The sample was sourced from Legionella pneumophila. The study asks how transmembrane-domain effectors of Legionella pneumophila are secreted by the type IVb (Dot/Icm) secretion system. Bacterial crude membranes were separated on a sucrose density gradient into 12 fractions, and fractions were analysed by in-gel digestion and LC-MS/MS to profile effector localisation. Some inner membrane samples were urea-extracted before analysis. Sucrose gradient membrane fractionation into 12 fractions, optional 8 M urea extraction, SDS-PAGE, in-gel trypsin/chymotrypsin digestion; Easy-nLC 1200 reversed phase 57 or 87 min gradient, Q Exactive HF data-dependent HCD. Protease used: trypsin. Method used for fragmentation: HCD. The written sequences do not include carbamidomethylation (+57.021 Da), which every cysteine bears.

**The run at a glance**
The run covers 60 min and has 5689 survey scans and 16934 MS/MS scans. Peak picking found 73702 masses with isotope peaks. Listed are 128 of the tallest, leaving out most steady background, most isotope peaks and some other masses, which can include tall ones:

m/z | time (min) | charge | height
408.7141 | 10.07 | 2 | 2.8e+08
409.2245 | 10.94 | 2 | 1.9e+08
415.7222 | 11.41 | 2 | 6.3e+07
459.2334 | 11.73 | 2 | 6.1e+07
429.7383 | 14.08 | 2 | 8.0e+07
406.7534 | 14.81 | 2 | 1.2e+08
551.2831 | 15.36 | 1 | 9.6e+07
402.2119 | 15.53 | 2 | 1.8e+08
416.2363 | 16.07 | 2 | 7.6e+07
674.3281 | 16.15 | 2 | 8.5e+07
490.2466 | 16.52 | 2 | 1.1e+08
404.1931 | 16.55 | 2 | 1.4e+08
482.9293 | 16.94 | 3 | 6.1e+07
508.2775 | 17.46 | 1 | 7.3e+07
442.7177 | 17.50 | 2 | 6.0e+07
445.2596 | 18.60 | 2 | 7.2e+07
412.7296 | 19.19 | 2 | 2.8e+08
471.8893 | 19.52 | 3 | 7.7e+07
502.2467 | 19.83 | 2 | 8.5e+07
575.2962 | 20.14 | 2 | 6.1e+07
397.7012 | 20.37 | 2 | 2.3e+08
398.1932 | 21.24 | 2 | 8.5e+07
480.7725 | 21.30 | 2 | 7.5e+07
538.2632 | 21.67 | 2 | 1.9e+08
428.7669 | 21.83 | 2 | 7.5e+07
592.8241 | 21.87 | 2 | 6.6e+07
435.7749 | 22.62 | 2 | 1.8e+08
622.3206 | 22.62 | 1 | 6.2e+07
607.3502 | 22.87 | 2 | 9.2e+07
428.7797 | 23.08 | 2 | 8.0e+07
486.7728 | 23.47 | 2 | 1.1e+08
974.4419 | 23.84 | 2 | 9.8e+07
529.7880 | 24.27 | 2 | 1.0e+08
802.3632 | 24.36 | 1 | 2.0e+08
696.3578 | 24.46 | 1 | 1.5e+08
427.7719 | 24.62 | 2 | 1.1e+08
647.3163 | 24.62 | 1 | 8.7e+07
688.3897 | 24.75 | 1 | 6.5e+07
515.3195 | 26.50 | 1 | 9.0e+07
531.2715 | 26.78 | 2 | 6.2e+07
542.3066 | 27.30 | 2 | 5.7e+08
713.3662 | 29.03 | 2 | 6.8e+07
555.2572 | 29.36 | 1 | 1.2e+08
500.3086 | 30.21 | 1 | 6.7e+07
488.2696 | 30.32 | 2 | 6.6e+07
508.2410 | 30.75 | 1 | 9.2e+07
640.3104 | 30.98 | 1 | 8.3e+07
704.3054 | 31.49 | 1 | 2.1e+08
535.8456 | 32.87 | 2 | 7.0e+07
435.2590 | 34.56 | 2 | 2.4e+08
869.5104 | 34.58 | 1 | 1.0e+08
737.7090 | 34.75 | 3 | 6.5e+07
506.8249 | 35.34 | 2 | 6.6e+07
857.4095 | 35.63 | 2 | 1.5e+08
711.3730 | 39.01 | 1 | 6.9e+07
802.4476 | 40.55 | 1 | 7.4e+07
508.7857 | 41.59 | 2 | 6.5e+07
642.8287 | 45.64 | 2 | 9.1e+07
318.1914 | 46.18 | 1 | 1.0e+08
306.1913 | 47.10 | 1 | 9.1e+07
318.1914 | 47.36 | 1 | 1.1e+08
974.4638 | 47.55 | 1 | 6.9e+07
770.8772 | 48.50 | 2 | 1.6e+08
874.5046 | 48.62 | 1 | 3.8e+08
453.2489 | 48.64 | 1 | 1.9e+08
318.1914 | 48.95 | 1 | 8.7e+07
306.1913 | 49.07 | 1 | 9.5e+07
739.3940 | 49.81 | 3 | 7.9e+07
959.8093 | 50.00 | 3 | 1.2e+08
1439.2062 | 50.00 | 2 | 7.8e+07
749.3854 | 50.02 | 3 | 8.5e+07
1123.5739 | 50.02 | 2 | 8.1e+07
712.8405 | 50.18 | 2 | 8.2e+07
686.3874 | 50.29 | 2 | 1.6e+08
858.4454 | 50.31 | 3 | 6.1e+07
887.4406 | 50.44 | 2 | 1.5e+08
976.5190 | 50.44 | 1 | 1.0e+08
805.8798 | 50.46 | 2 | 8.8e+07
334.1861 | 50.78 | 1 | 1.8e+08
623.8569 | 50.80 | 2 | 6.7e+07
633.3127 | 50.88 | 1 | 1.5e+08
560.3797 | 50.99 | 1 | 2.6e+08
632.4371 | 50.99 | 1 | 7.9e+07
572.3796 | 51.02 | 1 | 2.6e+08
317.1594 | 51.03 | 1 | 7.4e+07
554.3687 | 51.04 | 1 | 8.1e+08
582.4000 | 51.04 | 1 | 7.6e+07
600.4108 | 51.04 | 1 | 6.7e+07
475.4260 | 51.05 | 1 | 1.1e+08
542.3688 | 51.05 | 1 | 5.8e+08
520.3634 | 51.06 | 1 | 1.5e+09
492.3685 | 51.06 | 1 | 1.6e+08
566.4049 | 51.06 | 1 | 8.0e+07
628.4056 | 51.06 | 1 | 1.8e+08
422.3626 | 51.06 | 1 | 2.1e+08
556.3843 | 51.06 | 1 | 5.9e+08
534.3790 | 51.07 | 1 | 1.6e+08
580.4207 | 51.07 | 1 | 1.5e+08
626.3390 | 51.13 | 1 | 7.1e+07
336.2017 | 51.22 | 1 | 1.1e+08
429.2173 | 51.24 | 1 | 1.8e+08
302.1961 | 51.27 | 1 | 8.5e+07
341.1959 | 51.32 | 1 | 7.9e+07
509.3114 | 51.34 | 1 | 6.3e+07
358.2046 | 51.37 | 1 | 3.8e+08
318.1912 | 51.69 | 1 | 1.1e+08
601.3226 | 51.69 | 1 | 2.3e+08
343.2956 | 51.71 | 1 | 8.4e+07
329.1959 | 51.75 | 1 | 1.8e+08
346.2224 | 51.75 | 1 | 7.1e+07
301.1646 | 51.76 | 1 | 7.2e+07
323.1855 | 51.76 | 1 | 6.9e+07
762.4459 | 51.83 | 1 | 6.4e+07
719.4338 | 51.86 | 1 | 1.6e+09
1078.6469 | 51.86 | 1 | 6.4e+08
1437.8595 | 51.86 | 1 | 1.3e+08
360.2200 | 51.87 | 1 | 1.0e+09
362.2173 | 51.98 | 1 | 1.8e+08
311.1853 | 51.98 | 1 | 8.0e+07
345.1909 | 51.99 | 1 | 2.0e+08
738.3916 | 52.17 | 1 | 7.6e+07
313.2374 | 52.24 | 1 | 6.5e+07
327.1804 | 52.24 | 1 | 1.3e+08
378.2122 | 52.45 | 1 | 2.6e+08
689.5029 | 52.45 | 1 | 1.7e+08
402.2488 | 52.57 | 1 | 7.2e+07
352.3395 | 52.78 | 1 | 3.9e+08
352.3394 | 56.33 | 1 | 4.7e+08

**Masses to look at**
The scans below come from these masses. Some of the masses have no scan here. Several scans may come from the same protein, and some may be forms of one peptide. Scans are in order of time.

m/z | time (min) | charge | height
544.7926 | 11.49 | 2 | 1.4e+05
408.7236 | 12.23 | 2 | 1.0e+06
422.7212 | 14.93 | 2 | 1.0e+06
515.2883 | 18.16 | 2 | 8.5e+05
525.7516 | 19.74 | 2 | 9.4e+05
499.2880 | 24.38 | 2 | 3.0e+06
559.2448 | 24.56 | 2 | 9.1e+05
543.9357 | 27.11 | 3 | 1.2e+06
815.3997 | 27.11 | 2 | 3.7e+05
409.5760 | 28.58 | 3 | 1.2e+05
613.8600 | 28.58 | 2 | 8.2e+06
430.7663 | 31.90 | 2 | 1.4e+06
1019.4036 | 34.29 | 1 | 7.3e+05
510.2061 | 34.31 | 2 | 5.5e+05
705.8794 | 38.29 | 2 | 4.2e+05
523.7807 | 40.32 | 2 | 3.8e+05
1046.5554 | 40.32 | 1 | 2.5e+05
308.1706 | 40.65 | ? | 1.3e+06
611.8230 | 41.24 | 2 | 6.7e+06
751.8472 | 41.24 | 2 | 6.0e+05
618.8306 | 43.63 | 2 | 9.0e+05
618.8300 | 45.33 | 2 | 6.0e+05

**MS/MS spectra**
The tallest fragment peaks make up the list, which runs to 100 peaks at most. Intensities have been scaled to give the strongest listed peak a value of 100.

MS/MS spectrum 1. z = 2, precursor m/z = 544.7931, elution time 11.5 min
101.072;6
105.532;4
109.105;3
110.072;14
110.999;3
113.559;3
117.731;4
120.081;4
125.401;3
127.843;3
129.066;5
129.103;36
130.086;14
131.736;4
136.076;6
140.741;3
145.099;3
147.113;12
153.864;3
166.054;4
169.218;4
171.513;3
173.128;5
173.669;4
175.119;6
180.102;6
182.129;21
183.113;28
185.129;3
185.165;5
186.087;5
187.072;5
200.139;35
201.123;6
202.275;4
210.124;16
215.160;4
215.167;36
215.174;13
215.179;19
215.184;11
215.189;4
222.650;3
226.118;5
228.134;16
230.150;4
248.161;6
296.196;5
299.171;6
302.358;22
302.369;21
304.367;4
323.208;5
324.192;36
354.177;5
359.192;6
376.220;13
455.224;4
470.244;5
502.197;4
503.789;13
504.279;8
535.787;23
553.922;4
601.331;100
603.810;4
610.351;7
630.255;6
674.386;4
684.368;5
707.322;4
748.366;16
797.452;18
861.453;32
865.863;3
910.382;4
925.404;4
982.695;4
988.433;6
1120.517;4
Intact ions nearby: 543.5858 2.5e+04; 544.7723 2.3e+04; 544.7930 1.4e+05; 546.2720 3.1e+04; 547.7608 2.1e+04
Matched peaks: 147.113 [y1 +K]; 248.161 [y2 +T]; 376.220 [y3 +Q]; 504.279 [y4 +Q]; 601.331 [y5 +P]; 748.366 [y6 +M[Oxidation]]; 861.453 [y7 +L]; 228.134 [b2 +QV]; 129.103 [y1-H2O]; 130.086 [y1-NH3]; 230.150 [y2-H2O]; 359.192 [y3-NH3]; 684.368 [y6-CH4SO]; 797.452 [y7-CH4SO]; 210.124 [b2-H2O]; 323.208 [b3-H2O]; 324.192 [b3-NH3]; 470.244 [b4-H2O]; 101.072 [a1]; 200.139 [a2]; 535.787 [precursor-H2O 2+]; 226.118 [int PQ]; 354.177 [int PQQ]; 455.224 [int PQQT]
Sequences that fit:
  QVLM[Oxidation]PQQTK [0.99]

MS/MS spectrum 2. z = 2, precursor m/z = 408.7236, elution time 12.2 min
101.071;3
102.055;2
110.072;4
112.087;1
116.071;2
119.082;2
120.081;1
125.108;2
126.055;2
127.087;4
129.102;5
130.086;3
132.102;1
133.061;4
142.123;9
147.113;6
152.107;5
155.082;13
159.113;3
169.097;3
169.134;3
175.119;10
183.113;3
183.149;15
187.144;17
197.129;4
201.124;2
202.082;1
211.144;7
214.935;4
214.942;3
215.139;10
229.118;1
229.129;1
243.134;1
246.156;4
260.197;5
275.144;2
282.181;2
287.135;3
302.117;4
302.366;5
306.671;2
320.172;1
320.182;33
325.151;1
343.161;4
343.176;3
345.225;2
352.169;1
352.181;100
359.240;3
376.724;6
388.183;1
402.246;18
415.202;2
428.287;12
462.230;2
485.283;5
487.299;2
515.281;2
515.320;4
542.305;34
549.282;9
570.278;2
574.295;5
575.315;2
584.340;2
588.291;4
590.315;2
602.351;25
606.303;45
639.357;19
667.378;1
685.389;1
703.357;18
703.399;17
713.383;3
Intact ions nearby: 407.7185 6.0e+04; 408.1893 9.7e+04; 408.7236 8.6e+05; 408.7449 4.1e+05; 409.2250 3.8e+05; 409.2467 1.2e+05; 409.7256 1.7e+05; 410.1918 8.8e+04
Matched peaks: 175.119 [y1 +R]; 246.156 [y2 +A]; 345.225 [y3 +V]; 402.246 [y4 +G]; 549.282 [y5 +M[Oxidation]]; 275.144 [y5 2+]; 606.303 [y6 +G]; 703.357 [y7 +P]; 352.181 [y7 2+]; 211.144 [b2 +LP]; 415.202 [b4 +GM[Oxidation]]; 229.129 [y2-NH3]; 485.283 [y5-CH4SO]; 542.305 [y6-CH4SO]; 639.357 [y7-CH4SO]; 320.182 [y7-CH4SO 2+]; 183.149 [a2]; 376.724 [precursor-CH4SO 2+]; 127.087 [int PG-CO]; 155.082 [int PG]; 302.117 [int PGM[Oxidation]]; 112.087 [imm(R-NH3)]
Sequences that fit:
  LPGM[Oxidation]GVAR [0.99]

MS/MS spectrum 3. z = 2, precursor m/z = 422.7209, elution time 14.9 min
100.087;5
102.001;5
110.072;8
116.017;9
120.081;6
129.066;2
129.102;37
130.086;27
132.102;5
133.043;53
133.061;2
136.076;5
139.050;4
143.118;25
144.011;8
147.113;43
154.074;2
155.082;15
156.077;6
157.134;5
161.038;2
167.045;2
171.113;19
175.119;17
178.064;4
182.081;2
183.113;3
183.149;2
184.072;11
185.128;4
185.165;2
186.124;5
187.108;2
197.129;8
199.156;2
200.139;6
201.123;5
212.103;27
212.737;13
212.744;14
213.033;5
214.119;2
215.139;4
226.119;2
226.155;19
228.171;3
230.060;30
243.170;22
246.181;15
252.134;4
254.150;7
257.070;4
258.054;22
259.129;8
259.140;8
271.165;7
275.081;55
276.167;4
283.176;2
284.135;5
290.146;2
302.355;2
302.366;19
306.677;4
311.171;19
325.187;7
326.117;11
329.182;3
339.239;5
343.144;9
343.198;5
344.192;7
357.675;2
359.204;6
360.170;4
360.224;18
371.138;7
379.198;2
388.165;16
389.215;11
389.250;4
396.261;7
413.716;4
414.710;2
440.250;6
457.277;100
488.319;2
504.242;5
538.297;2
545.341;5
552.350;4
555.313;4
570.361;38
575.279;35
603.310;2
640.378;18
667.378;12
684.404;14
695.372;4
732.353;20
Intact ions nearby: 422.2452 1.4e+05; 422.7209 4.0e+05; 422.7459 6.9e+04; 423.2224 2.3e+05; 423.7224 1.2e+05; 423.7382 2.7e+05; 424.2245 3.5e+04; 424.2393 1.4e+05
Matched peaks: 147.113 [y1 +K]; 246.181 [y2 +V]; 360.224 [y3 +N]; 457.277 [y4 +P]; 570.361 [y5 +L]; 684.404 [y6 +N]; 275.081 [b2 +CN]; 388.165 [b3 +L]; 129.102 [y1-H2O]; 130.086 [y1-NH3]; 228.171 [y2-H2O]; 343.198 [y3-NH3]; 440.250 [y4-NH3]; 667.378 [y6-NH3]; 257.070 [b2-H2O]; 258.054 [b2-NH3]; 371.138 [b3-NH3]; 133.043 [a1]; 360.170 [a3]; 413.716 [precursor-H2O 2+]; 186.124 [int NV-CO]; 212.103 [int PN]; 214.119 [int NV]; 311.171 [int PNV]; 325.187 [int NLP]
Sequences that fit:
  CNLPNVK [0.99]

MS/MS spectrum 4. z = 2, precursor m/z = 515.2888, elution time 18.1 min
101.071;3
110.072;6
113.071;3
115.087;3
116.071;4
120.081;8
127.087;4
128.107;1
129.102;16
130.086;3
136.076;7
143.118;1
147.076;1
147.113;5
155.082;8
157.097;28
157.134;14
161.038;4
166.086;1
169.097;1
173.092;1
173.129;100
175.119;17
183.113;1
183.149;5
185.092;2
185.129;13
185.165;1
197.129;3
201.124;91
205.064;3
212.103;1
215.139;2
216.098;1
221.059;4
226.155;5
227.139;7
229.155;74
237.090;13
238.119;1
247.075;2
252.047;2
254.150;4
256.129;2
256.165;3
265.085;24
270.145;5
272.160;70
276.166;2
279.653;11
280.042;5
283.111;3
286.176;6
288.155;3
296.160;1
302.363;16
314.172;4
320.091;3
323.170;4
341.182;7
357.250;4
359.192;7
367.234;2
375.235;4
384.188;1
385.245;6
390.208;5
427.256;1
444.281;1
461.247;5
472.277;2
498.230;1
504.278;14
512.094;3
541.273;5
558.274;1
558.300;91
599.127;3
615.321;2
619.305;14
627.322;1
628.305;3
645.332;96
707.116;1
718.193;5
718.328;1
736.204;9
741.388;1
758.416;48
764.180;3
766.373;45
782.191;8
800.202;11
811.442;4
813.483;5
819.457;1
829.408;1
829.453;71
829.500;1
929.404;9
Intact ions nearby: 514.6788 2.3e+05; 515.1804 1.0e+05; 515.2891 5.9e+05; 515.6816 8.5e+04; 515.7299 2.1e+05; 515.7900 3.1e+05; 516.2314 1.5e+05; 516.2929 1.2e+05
Matched peaks: 175.119 [y1 +R]; 390.208 [y3 +SQ]; 461.247 [y4 +A]; 558.300 [y5 +P]; 279.653 [y5 2+]; 645.332 [y6 +S]; 323.170 [y6 2+]; 758.416 [y7 +L]; 829.453 [y8 +A]; 201.124 [b2 +SL]; 272.160 [b3 +A]; 385.245 [b4 +L]; 472.277 [b5 +S]; 541.273 [y5-NH3]; 627.322 [y6-H2O]; 628.305 [y6-NH3]; 741.388 [y7-NH3]; 811.442 [y8-H2O]; 183.113 [b2-H2O]; 254.150 [b3-H2O]; 367.234 [b4-H2O]; 173.129 [a2]; 357.250 [a4]; 444.281 [a5]; 157.097 [int SP-CO]; 157.134 [int LA-CO]; 169.097 [int PA]; 185.092 [int SP]; 185.129 [int LA]; 216.098 [int SQ]; 238.119 [int SPA-H2O]; 256.129 [int SPA]; 384.188 [int PASQ]; 101.071 [imm(Q)]
Sequences that fit:
  SLALSPASQR [0.99]

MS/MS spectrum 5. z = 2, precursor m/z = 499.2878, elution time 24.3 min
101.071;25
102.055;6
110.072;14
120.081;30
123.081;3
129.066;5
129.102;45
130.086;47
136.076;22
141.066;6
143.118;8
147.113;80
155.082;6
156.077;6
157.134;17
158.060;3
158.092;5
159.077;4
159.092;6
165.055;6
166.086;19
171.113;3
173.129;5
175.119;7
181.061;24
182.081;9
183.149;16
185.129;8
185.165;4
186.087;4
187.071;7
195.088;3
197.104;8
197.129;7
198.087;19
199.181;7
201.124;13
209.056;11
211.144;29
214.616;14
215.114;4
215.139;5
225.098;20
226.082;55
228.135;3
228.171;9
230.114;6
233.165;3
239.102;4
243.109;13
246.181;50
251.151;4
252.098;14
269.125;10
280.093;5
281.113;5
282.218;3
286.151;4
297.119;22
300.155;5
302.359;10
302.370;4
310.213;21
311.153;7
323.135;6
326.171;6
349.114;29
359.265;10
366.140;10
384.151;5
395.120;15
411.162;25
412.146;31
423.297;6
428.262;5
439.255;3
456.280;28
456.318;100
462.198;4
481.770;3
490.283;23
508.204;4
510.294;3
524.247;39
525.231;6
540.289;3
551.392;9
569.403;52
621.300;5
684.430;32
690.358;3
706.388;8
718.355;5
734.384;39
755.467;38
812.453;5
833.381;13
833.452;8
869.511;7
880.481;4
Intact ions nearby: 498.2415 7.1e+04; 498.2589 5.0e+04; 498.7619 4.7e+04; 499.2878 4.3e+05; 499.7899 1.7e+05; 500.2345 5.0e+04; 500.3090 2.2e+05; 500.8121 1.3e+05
Matched peaks: 147.113 [y1 +K]; 246.181 [y2 +V]; 359.265 [y3 +L]; 456.318 [y4 +P]; 569.403 [y5 +L]; 684.430 [y6 +D]; 755.467 [y7 +A]; 869.511 [y8 +N]; 243.109 [b2 +QN]; 129.102 [y1-H2O]; 130.086 [y1-NH3]; 228.171 [y2-H2O]; 225.098 [b2-H2O]; 226.082 [b2-NH3]; 297.119 [b3-NH3]; 411.162 [b4-H2O]; 412.146 [b4-NH3]; 524.247 [b5-H2O]; 525.231 [b5-NH3]; 621.300 [b6-H2O]; 734.384 [b7-H2O]; 833.452 [b8-H2O]; 101.071 [a1]; 215.114 [a2]; 286.151 [a3]; 490.283 [precursor-H2O 2+]; 158.092 [int NA-CO]; 159.077 [int AD-CO]; 183.149 [int LP-CO]; 186.087 [int NA]; 187.071 [int AD]; 211.144 [int LP]; 300.155 [int ADL]; 310.213 [int PLV]; 326.171 [int DLP]; 423.297 [int LPLV]; 439.255 [int DLPL]
Sequences that fit:
  QNADLPLVK [0.99]

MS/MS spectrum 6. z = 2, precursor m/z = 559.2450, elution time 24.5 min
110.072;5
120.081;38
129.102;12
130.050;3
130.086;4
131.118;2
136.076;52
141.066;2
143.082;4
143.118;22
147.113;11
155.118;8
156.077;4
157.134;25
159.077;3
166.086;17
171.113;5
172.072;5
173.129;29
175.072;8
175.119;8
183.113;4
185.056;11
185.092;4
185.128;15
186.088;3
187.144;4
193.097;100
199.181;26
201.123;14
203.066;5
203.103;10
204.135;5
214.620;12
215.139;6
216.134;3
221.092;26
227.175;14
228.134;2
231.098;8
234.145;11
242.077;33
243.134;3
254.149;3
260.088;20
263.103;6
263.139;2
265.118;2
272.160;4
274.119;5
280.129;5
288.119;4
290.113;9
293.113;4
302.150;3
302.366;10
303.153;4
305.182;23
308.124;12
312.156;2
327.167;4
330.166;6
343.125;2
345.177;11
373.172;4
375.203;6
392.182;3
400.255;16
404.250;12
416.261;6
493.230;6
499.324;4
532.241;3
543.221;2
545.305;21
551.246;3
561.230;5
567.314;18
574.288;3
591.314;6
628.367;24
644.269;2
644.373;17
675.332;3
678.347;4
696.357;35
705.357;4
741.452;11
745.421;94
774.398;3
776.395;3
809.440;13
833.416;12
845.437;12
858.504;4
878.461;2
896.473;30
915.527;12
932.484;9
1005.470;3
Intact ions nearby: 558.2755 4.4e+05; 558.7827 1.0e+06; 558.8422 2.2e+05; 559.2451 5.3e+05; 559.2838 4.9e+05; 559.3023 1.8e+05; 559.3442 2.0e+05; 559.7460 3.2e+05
Matched peaks: no assignments
Sequences that fit: unidentified
Some peaks fit a peptide that may have been co-isolated: GYSIEYVASK (2+), giving 147.113 [y1]; 221.092 [b2]; 234.145 [y2]; 305.182 [y3]; 308.124 [b3]; 404.250 [y4]; 567.314 [y5]; 696.357 [y6]; 809.440 [y7]; 896.473 [y8]

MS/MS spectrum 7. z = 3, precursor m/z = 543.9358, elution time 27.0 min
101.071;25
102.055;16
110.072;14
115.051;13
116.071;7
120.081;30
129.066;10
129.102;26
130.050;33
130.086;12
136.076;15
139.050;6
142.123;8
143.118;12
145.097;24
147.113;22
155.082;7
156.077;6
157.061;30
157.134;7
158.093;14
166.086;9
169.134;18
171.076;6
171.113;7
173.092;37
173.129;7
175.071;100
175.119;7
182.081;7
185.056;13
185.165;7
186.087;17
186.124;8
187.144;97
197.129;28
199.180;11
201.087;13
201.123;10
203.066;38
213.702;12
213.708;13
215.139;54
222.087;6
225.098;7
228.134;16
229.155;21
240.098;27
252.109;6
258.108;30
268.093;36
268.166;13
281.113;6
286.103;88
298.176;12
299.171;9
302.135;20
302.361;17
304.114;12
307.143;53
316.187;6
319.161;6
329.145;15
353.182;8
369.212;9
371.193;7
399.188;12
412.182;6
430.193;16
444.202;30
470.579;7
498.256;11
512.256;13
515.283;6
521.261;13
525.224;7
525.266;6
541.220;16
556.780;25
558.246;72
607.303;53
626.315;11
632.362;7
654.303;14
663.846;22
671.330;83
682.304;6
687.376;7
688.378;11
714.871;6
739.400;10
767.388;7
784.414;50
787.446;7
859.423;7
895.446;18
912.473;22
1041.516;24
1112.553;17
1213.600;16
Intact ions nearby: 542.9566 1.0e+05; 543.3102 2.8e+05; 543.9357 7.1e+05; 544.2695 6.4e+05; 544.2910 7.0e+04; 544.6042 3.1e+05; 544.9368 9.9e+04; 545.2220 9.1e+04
Matched peaks: 147.113 [y1 +K]; 307.143 [y2 +C]; 444.202 [y3 +H]; 558.246 [y4 +N]; 671.330 [y5 +I]; 784.414 [y6 +I]; 912.473 [y7 +Q]; 1041.516 [y8 +E]; 521.261 [y8 2+]; 1112.553 [y9 +A]; 556.780 [y9 2+]; 1213.600 [y10 +T]; 607.303 [y10 2+]; 663.846 [y11 2+ +L]; 203.066 [b2 +DS]; 304.114 [b3 +T]; 129.102 [y1-H2O]; 130.086 [y1-NH3]; 541.220 [y4-NH3]; 654.303 [y5-NH3]; 767.388 [y6-NH3]; 895.446 [y7-NH3]; 512.256 [y8-H2O 2+]; 185.056 [b2-H2O]; 286.103 [b3-H2O]; 399.188 [b4-H2O]; 175.071 [a2]; 145.097 [int TA-CO]; 155.082 [int TA-H2O]; 173.092 [int TA]; 187.144 [int TL-CO]; 197.129 [int TL-H2O]; 201.087 [int AE]; 215.139 [int TL]; 228.134 [int IN]; 240.098 [int EQ-H2O]; 252.109 [int NH]; 258.108 [int EQ]; 298.176 [int TLT-H2O]; 302.135 [int TAE]; 316.187 [int TLT]; 329.145 [int AEQ]; 353.182 [int EQI-H2O]; 371.193 [int EQI]; 430.193 [int TAEQ]; 525.224 [int INHC]; 101.071 [imm(Q)]; 102.055 [imm(E)]; 110.072 [imm(H)]
Sequences that fit:
  DSTLTAEQIINHCK [0.99]

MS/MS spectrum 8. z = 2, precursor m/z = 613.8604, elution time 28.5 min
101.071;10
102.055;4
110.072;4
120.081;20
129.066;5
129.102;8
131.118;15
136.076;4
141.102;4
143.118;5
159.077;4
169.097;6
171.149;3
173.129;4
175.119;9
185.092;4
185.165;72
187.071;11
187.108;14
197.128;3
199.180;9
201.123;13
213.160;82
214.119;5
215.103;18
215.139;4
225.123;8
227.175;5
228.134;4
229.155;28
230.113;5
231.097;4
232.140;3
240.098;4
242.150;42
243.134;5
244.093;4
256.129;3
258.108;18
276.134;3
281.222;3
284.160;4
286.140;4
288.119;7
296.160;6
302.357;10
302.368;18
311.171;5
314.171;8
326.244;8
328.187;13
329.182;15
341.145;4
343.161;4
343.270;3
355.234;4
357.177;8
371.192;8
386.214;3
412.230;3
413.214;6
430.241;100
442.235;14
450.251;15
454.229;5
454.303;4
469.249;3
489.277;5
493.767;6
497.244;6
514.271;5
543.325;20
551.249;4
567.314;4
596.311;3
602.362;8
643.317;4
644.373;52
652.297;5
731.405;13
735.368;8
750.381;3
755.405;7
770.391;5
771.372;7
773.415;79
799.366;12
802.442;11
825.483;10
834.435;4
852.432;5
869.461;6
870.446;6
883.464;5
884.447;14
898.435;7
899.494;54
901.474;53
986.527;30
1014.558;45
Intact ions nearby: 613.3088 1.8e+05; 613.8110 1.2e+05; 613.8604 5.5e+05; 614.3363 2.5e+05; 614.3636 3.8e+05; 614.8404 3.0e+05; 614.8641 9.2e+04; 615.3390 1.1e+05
Matched peaks: 175.119 [y1 +R]; 232.140 [y2 +G]; 430.241 [y4 +PT]; 543.325 [y5 +I]; 644.373 [y6 +T]; 773.415 [y7 +E]; 901.474 [y8 +Q]; 1014.558 [y9 +L]; 213.160 [b2 +VL]; 326.244 [b3 +L]; 454.303 [b4 +Q]; 412.230 [y4-H2O]; 413.214 [y4-NH3]; 755.405 [y7-H2O]; 883.464 [y8-H2O]; 884.447 [y8-NH3]; 442.235 [y8-H2O 2+]; 185.165 [a2]; 159.077 [int TG]; 197.128 [int TI-H2O]; 199.180 [int LL-CO]; 215.139 [int TI]; 227.175 [int LL]; 230.113 [int QE-CO]; 231.097 [int ET]; 240.098 [int QE-H2O]; 242.150 [int LQ]; 256.129 [int PTG]; 258.108 [int QE]; 355.234 [int LLQ]; 371.192 [int LQE]; 101.071 [imm(Q)]; 102.055 [imm(E)]
Sequences that fit:
  VLLQETIPTGR [0.99]

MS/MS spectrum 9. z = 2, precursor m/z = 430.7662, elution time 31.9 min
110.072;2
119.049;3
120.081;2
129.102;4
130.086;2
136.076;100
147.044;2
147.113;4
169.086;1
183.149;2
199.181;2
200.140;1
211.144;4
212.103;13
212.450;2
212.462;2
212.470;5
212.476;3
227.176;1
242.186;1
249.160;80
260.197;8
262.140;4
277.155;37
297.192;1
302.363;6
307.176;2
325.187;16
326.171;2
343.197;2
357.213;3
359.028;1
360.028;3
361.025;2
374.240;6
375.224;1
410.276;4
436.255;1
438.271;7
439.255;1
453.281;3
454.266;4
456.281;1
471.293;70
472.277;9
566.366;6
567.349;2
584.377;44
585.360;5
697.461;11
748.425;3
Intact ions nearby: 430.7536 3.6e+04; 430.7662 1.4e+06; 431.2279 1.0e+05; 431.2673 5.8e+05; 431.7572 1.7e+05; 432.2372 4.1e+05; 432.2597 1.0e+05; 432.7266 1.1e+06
Matched peaks: 147.113 [y1 +K]; 260.197 [y2 +L]; 374.240 [y3 +N]; 471.293 [y4 +P]; 584.377 [y5 +I]; 697.461 [y6 +L]; 277.155 [b2 +YL]; 129.102 [y1-H2O]; 130.086 [y1-NH3]; 242.186 [y2-H2O]; 357.213 [y3-NH3]; 453.281 [y4-H2O]; 454.266 [y4-NH3]; 567.349 [y5-NH3]; 249.160 [a2]; 183.149 [int IP-CO]; 199.181 [int LI-CO]; 211.144 [int IP]; 212.103 [int PN]; 227.176 [int LI]; 325.187 [int IPN]; 438.271 [int LIPN]; 136.076 [imm(Y)]
Sequences that fit:
  YLIPNLK [0.99]

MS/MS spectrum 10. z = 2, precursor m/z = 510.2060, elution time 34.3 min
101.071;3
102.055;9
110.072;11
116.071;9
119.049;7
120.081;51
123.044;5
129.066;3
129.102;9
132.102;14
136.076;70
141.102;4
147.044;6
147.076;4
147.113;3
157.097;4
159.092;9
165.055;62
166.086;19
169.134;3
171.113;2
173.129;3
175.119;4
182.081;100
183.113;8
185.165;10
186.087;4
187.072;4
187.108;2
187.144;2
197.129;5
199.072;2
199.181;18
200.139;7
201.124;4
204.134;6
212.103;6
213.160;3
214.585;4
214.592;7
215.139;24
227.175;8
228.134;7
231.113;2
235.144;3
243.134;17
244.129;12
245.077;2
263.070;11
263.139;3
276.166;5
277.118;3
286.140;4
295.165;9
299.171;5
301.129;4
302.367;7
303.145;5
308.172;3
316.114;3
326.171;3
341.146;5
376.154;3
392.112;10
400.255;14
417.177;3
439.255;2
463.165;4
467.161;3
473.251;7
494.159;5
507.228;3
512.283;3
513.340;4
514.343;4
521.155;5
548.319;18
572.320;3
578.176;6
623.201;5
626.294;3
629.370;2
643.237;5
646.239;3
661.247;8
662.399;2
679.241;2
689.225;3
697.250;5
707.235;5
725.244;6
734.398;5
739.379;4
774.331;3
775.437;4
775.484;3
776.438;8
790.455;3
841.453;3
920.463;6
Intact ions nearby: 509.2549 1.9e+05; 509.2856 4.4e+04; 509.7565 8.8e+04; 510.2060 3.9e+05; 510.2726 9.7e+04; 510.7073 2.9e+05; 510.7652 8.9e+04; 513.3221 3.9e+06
Matched peaks: 182.081 [y1 +Y]; 295.165 [y2 +I]; 263.070 [b2 +M[Oxidation]D]; 392.112 [b3 +E]; 521.155 [b4 +E]; 578.176 [b5 +G]; 725.244 [b6 +F]; 199.072 [b2-CH4SO]; 661.247 [b6-CH4SO]; 707.235 [b6-H2O]; 774.331 [b7-CH4SO]; 697.250 [a6]; 316.114 [int EEG]; 102.055 [imm(E)]; 120.081 [imm(F)]; 136.076 [imm(Y)]
Sequences that fit:
  M[Oxidation]DEEGFIY [0.99]

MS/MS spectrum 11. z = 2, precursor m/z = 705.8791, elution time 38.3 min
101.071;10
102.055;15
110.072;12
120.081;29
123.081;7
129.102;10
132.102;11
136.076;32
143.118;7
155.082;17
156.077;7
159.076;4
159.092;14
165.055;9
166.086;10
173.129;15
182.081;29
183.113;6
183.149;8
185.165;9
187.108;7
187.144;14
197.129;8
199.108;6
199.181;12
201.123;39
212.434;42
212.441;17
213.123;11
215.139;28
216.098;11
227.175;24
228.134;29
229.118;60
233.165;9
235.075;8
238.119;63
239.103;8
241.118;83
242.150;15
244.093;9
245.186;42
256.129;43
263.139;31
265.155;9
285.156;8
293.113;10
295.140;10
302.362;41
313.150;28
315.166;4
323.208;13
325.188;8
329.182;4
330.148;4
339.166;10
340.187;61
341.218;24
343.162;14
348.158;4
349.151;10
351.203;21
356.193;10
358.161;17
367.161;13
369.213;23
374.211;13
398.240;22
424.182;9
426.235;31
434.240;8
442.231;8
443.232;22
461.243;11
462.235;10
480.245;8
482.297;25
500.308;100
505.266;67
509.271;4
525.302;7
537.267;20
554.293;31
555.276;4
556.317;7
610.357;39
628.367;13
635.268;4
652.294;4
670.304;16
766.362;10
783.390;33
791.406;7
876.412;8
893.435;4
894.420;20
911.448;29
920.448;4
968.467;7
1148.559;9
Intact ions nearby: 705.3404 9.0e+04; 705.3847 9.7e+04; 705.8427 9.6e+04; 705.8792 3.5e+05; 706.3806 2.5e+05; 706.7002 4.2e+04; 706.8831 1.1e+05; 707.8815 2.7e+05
Matched peaks: no assignments
Sequences that fit: unidentified

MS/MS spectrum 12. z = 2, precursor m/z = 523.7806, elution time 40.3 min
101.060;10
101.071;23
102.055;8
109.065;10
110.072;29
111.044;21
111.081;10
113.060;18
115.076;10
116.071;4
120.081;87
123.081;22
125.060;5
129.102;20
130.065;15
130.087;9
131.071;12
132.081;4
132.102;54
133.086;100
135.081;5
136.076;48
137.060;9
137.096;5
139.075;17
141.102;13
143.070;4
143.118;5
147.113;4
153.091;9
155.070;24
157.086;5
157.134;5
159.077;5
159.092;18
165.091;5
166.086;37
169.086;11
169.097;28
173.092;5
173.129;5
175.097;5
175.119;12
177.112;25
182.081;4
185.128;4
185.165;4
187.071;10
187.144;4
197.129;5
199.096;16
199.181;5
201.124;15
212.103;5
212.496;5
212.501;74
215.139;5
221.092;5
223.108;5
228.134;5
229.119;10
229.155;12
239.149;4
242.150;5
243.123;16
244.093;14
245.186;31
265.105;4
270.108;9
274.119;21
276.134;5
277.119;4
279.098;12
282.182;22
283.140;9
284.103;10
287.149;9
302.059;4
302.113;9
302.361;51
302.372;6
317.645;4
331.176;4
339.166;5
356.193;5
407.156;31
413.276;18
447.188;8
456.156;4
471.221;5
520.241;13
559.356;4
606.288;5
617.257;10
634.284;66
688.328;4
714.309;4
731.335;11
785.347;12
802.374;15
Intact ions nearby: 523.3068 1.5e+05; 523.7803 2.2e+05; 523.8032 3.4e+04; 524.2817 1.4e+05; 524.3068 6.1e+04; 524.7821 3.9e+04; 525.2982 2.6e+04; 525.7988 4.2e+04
Matched peaks: 132.102 [y1 +L]; 245.186 [y2 +L]; 413.276 [y4 +PA]; 279.098 [b2 +YD]; 407.156 [b3 +Q]; 520.241 [b4 +L]; 634.284 [b5 +N]; 731.335 [b6 +P]; 802.374 [b7 +A]; 617.257 [b5-NH3]; 714.309 [b6-NH3]; 785.347 [b7-NH3]; 606.288 [a5]; 282.182 [int PAL]; 283.140 [int NPA]; 356.193 [int QLN]; 471.221 [int DQLN]; 101.071 [imm(Q)]; 136.076 [imm(Y)]
Sequences that fit:
  YDQLNPALL [0.99]

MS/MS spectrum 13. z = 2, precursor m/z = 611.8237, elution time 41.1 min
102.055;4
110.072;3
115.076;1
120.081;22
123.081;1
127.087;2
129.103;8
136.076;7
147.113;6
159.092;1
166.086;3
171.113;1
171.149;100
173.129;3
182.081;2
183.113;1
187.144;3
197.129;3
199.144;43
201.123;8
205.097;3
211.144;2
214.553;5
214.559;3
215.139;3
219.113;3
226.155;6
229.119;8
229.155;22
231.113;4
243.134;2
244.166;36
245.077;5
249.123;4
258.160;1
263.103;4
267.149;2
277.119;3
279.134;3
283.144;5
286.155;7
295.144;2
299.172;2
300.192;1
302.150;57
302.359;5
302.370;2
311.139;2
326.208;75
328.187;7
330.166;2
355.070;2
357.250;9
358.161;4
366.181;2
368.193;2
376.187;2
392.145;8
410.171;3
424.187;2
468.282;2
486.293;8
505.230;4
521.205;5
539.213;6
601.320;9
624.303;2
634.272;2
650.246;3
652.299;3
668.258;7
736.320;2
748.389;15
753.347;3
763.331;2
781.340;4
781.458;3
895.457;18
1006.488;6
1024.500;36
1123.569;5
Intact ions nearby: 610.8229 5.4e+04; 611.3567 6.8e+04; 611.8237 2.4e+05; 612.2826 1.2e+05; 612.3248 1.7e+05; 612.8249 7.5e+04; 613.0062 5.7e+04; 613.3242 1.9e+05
Matched peaks: 147.113 [y1 +K]; 244.166 [y2 +P]; 357.250 [y3 +L]; 486.293 [y4 +E]; 601.320 [y5 +D]; 748.389 [y6 +F]; 895.457 [y7 +F]; 1024.500 [y8 +E]; 1123.569 [y9 +V]; 199.144 [b2 +VV]; 328.187 [b3 +E]; 129.103 [y1-H2O]; 226.155 [y2-H2O]; 468.282 [y4-H2O]; 366.181 [y6-NH3 2+]; 1006.488 [y8-H2O]; 171.149 [a2]; 300.192 [a3]; 201.123 [int VE-CO]; 211.144 [int LP]; 215.139 [int EL-CO]; 229.119 [int VE]; 243.134 [int EL]; 245.077 [int DE]; 249.123 [int EF-CO]; 263.103 [int FD]; 267.149 [int FF-CO]; 277.119 [int EF]; 295.144 [int FF]; 358.161 [int DEL]; 376.187 [int VEF]; 392.145 [int FDE]; 410.171 [int FFD]; 424.187 [int EFF]; 505.230 [int FDEL]; 539.213 [int EFFD]; 102.055 [imm(E)]; 120.081 [imm(F)]
Sequences that fit:
  VVEFFDELPK [0.99]

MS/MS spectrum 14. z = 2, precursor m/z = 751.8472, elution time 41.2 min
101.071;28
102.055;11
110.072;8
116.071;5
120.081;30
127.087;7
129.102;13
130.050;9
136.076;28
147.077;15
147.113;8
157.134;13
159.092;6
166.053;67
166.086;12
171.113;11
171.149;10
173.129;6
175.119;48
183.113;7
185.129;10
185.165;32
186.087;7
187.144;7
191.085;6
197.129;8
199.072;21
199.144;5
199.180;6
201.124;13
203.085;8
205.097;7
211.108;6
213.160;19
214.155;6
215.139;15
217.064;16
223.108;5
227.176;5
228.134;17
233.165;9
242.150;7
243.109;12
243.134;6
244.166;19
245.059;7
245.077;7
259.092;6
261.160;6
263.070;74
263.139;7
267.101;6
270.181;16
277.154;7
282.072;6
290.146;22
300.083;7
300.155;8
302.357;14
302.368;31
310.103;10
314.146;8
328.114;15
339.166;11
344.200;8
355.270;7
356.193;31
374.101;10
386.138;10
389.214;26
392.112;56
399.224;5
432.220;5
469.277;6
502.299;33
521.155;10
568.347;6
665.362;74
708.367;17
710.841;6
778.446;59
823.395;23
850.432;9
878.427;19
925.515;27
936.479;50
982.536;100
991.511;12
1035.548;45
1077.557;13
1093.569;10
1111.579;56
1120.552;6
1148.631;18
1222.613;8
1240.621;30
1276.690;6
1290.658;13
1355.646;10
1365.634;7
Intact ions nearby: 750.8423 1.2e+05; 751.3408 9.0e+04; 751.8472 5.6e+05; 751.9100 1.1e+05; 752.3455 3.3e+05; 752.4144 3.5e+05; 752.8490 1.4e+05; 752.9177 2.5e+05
Compared with scan 10, this peptide measures about 483.28 Da heavier. Shared peaks include scan 10's b2, b3 and b4. Shifted by that mass: that scan's y1 to 665.362 (y5 here), y2 to 778.446 (y6 here).
Matched peaks: 175.119 [y1 +R]; 290.146 [y2 +D]; 389.214 [y3 +V]; 502.299 [y4 +L]; 665.362 [y5 +Y]; 778.446 [y6 +I]; 925.515 [y7 +F]; 982.536 [y8 +G]; 1111.579 [y9 +E]; 1240.621 [y10 +E]; 1355.646 [y11 +D]; 263.070 [b2 +M[Oxidation]D]; 392.112 [b3 +E]; 521.155 [b4 +E]; 1093.569 [y9-H2O]; 1222.613 [y10-H2O]; 199.072 [b2-CH4SO]; 245.059 [b2-H2O]; 328.114 [b3-CH4SO]; 374.101 [b3-H2O]; 185.165 [int LV-CO]; 205.097 [int GF]; 213.160 [int LV]; 233.165 [int FI-CO]; 245.077 [int DE]; 259.092 [int EE]; 261.160 [int FI]; 277.154 [int IY]; 102.055 [imm(E)]; 120.081 [imm(F)]; 136.076 [imm(Y)]
Sequences that fit:
  M[Oxidation]DEEGFIYLVDR [0.99]

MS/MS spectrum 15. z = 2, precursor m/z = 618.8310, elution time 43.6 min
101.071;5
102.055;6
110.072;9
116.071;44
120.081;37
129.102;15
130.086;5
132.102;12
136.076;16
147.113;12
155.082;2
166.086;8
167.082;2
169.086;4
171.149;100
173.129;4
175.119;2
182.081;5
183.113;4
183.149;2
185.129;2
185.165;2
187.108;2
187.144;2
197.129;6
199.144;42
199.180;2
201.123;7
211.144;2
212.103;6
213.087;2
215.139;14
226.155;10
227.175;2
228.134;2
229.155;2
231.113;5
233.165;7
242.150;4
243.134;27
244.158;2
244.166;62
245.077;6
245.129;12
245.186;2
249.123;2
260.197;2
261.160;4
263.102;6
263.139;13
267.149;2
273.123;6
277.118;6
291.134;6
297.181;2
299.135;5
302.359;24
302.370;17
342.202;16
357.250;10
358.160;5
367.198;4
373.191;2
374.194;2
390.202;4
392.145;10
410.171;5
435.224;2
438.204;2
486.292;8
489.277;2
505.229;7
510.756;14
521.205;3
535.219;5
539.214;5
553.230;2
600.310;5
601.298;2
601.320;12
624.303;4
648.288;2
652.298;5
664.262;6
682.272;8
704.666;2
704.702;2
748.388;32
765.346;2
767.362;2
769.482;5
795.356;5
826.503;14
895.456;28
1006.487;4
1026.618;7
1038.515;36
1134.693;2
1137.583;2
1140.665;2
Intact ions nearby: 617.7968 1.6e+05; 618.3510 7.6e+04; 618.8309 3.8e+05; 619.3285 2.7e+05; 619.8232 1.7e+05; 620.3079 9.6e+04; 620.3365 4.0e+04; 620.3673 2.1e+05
Compared with scan 13, the neutral mass is about 14.01 Da heavier. The peaks in common include that scan's b2, y1, y2, y3, y4, y5, y6 and y7. Shifted by that mass: that scan's b3 to 342.202, y8 to 1038.515, y9 to 1137.583.
Matched peaks: 147.113 [y1 +K]; 244.166 [y2 +P]; 357.250 [y3 +L]; 486.292 [y4 +E]; 601.320 [y5 +D]; 748.388 [y6 +F]; 895.456 [y7 +F]; 1038.515 [y8 +E[Methyl]]; 1137.583 [y9 +V]; 199.144 [b2 +VV]; 342.202 [b3 +E[Methyl]]; 129.102 [y1-H2O]; 130.086 [y1-NH3]; 226.155 [y2-H2O]; 510.756 [y8-H2O 2+]; 171.149 [a2]; 183.149 [int LP-CO]; 211.144 [int LP]; 215.139 [int VE[Methyl]-CO]; 243.134 [int VE[Methyl]]; 245.077 [int DE]; 263.102 [int FD]; 263.139 [int E[Methyl]F-CO]; 273.123 [int E[Methyl]F-H2O]; 291.134 [int E[Methyl]F]; 358.160 [int DEL]; 390.202 [int VE[Methyl]F]; 392.145 [int FDE]; 410.171 [int FFD]; 438.204 [int E[Methyl]FF]; 505.229 [int FDEL]; 539.214 [int FFDE]; 553.230 [int E[Methyl]FFD]; 102.055 [imm(E)]; 120.081 [imm(F)]
Sequences that fit:
  VVE[Methyl]FFDELPK [0.90]

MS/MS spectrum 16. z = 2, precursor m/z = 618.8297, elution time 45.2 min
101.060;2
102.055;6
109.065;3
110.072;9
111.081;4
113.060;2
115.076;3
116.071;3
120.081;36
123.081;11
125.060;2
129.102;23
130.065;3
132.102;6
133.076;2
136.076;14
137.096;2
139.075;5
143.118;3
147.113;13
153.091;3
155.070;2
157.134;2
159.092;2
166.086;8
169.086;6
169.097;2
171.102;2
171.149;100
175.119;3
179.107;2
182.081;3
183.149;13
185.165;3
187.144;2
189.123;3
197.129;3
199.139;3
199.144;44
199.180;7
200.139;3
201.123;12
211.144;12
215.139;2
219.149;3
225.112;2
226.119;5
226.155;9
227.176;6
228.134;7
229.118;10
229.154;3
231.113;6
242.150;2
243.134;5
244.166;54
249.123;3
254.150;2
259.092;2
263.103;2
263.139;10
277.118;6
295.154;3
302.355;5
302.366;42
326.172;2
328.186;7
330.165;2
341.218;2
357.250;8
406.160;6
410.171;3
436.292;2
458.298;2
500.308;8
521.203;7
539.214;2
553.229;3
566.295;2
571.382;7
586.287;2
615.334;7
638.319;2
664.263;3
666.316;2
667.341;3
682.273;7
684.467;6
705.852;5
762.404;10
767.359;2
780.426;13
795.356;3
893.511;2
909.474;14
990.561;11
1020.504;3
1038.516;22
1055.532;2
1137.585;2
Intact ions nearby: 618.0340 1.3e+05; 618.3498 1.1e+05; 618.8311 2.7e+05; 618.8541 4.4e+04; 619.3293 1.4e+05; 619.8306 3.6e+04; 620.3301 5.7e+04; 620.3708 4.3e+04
Same precursor as scan 15, but 2 min later. A modification may sit on another residue here, which would move the fragments between the two sites. Recurring here: that scan's b2, y1, y2, y3, y8 and y9.
Matched peaks: 147.113 [y1 +K]; 244.166 [y2 +P]; 357.250 [y3 +L]; 500.308 [y4 +E[Methyl]]; 615.334 [y5 +D]; 762.404 [y6 +F]; 909.474 [y7 +F]; 1038.516 [y8 +E]; 1137.585 [y9 +V]; 199.144 [b2 +VV]; 328.186 [b3 +E]; 129.102 [y1-H2O]; 226.155 [y2-H2O]; 1020.504 [y8-H2O]; 171.149 [a2]; 183.149 [int LP-CO]; 201.123 [int VE-CO]; 211.144 [int LP]; 229.118 [int VE]; 249.123 [int EF-CO]; 259.092 [int DE[Methyl]]; 263.103 [int FD]; 277.118 [int EF]; 406.160 [int FDE[Methyl]]; 410.171 [int FFD]; 539.214 [int EFFD]; 553.229 [int FFDE[Methyl]]; 102.055 [imm(E)]; 120.081 [imm(F)]
Sequences that fit:
  VVEFFDE[Methyl]LPK [0.90]

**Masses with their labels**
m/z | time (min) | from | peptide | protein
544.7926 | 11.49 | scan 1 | QVLM[Oxidation]PQQTK | 2-octaprenyl-6-methoxyphenol hydroxylase (A0A378K0H3)
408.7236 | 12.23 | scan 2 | LPGM[Oxidation]GVAR | 2-octaprenyl-6-methoxyphenol hydroxylase (A0A378K0H3)
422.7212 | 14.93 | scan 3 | CNLPNVK | Alpha/beta fold hydrolase (A0AAN5PGG6)
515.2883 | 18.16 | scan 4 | SLALSPASQR | 2-octaprenyl-6-methoxyphenol hydroxylase (A0A378K0H3)
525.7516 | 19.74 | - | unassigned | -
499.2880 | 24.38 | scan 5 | QNADLPLVK | pspE
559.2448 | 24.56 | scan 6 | unassigned | -
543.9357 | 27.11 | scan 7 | DSTLTAEQIINHCK | Long-chain-fatty-acid--CoA ligase (A0AAN5Q1R4)
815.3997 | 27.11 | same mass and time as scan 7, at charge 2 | DSTLTAEQIINHCK | Long-chain-fatty-acid--CoA ligase (A0AAN5Q1R4)
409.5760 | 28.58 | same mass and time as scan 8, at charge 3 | VLLQETIPTGR | Fe-S protein (A0AAN5PL69)
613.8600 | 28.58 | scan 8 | VLLQETIPTGR | Fe-S protein (A0AAN5PL69)
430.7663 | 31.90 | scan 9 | YLIPNLK | Alpha/beta fold hydrolase (A0AAN5PGG6)
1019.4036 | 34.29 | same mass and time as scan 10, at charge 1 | M[Oxidation]DEEGFIY | Long-chain-fatty-acid--CoA ligase (A0AAN5Q1R4)
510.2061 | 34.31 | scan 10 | M[Oxidation]DEEGFIY | Long-chain-fatty-acid--CoA ligase (A0AAN5Q1R4)
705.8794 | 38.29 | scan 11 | unassigned | -
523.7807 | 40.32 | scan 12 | YDQLNPALL | Fe-S protein (A0AAN5PL69)
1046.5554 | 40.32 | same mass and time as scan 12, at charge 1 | YDQLNPALL | Fe-S protein (A0AAN5PL69)
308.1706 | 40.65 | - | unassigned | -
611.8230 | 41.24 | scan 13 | VVEFFDELPK | Long-chain-fatty-acid--CoA ligase (A0AAN5Q1R4)
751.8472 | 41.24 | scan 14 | M[Oxidation]DEEGFIYLVDR | Long-chain-fatty-acid--CoA ligase (A0AAN5Q1R4)
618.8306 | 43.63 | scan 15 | VVE[Methyl]FFDELPK | Long-chain-fatty-acid--CoA ligase (A0AAN5Q1R4)
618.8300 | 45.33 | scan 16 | VVEFFDE[Methyl]LPK | Long-chain-fatty-acid--CoA ligase (A0AAN5Q1R4)

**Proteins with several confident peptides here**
- Scans 1, 2 and 4: 3 peptides of 2-octaprenyl-6-methoxyphenol hydroxylase (ubiH_1, A0A378K0H3). These scans cover residues 51-60, 268-276 and 350-357 of its 400 residues.
- Scans 3 and 9: 2 peptides of Alpha/beta fold hydrolase (JBJ86_04075, A0AAN5PGG6). These scans cover residues 63-69 and 235-241 of its 269 residues.
- Scans 7, 10, 13, 14, 15 and 16: 4 peptides of Long-chain-fatty-acid--CoA ligase (JBK99_01930, A0AAN5Q1R4). These scans cover residues 443-454, 506-519 and 530-539 of its 569 residues.
- Scans 8 and 12: 2 peptides of Fe-S protein (JBJ86_12340, A0AAN5PL69). These scans cover residues 139-158 of its 333 residues.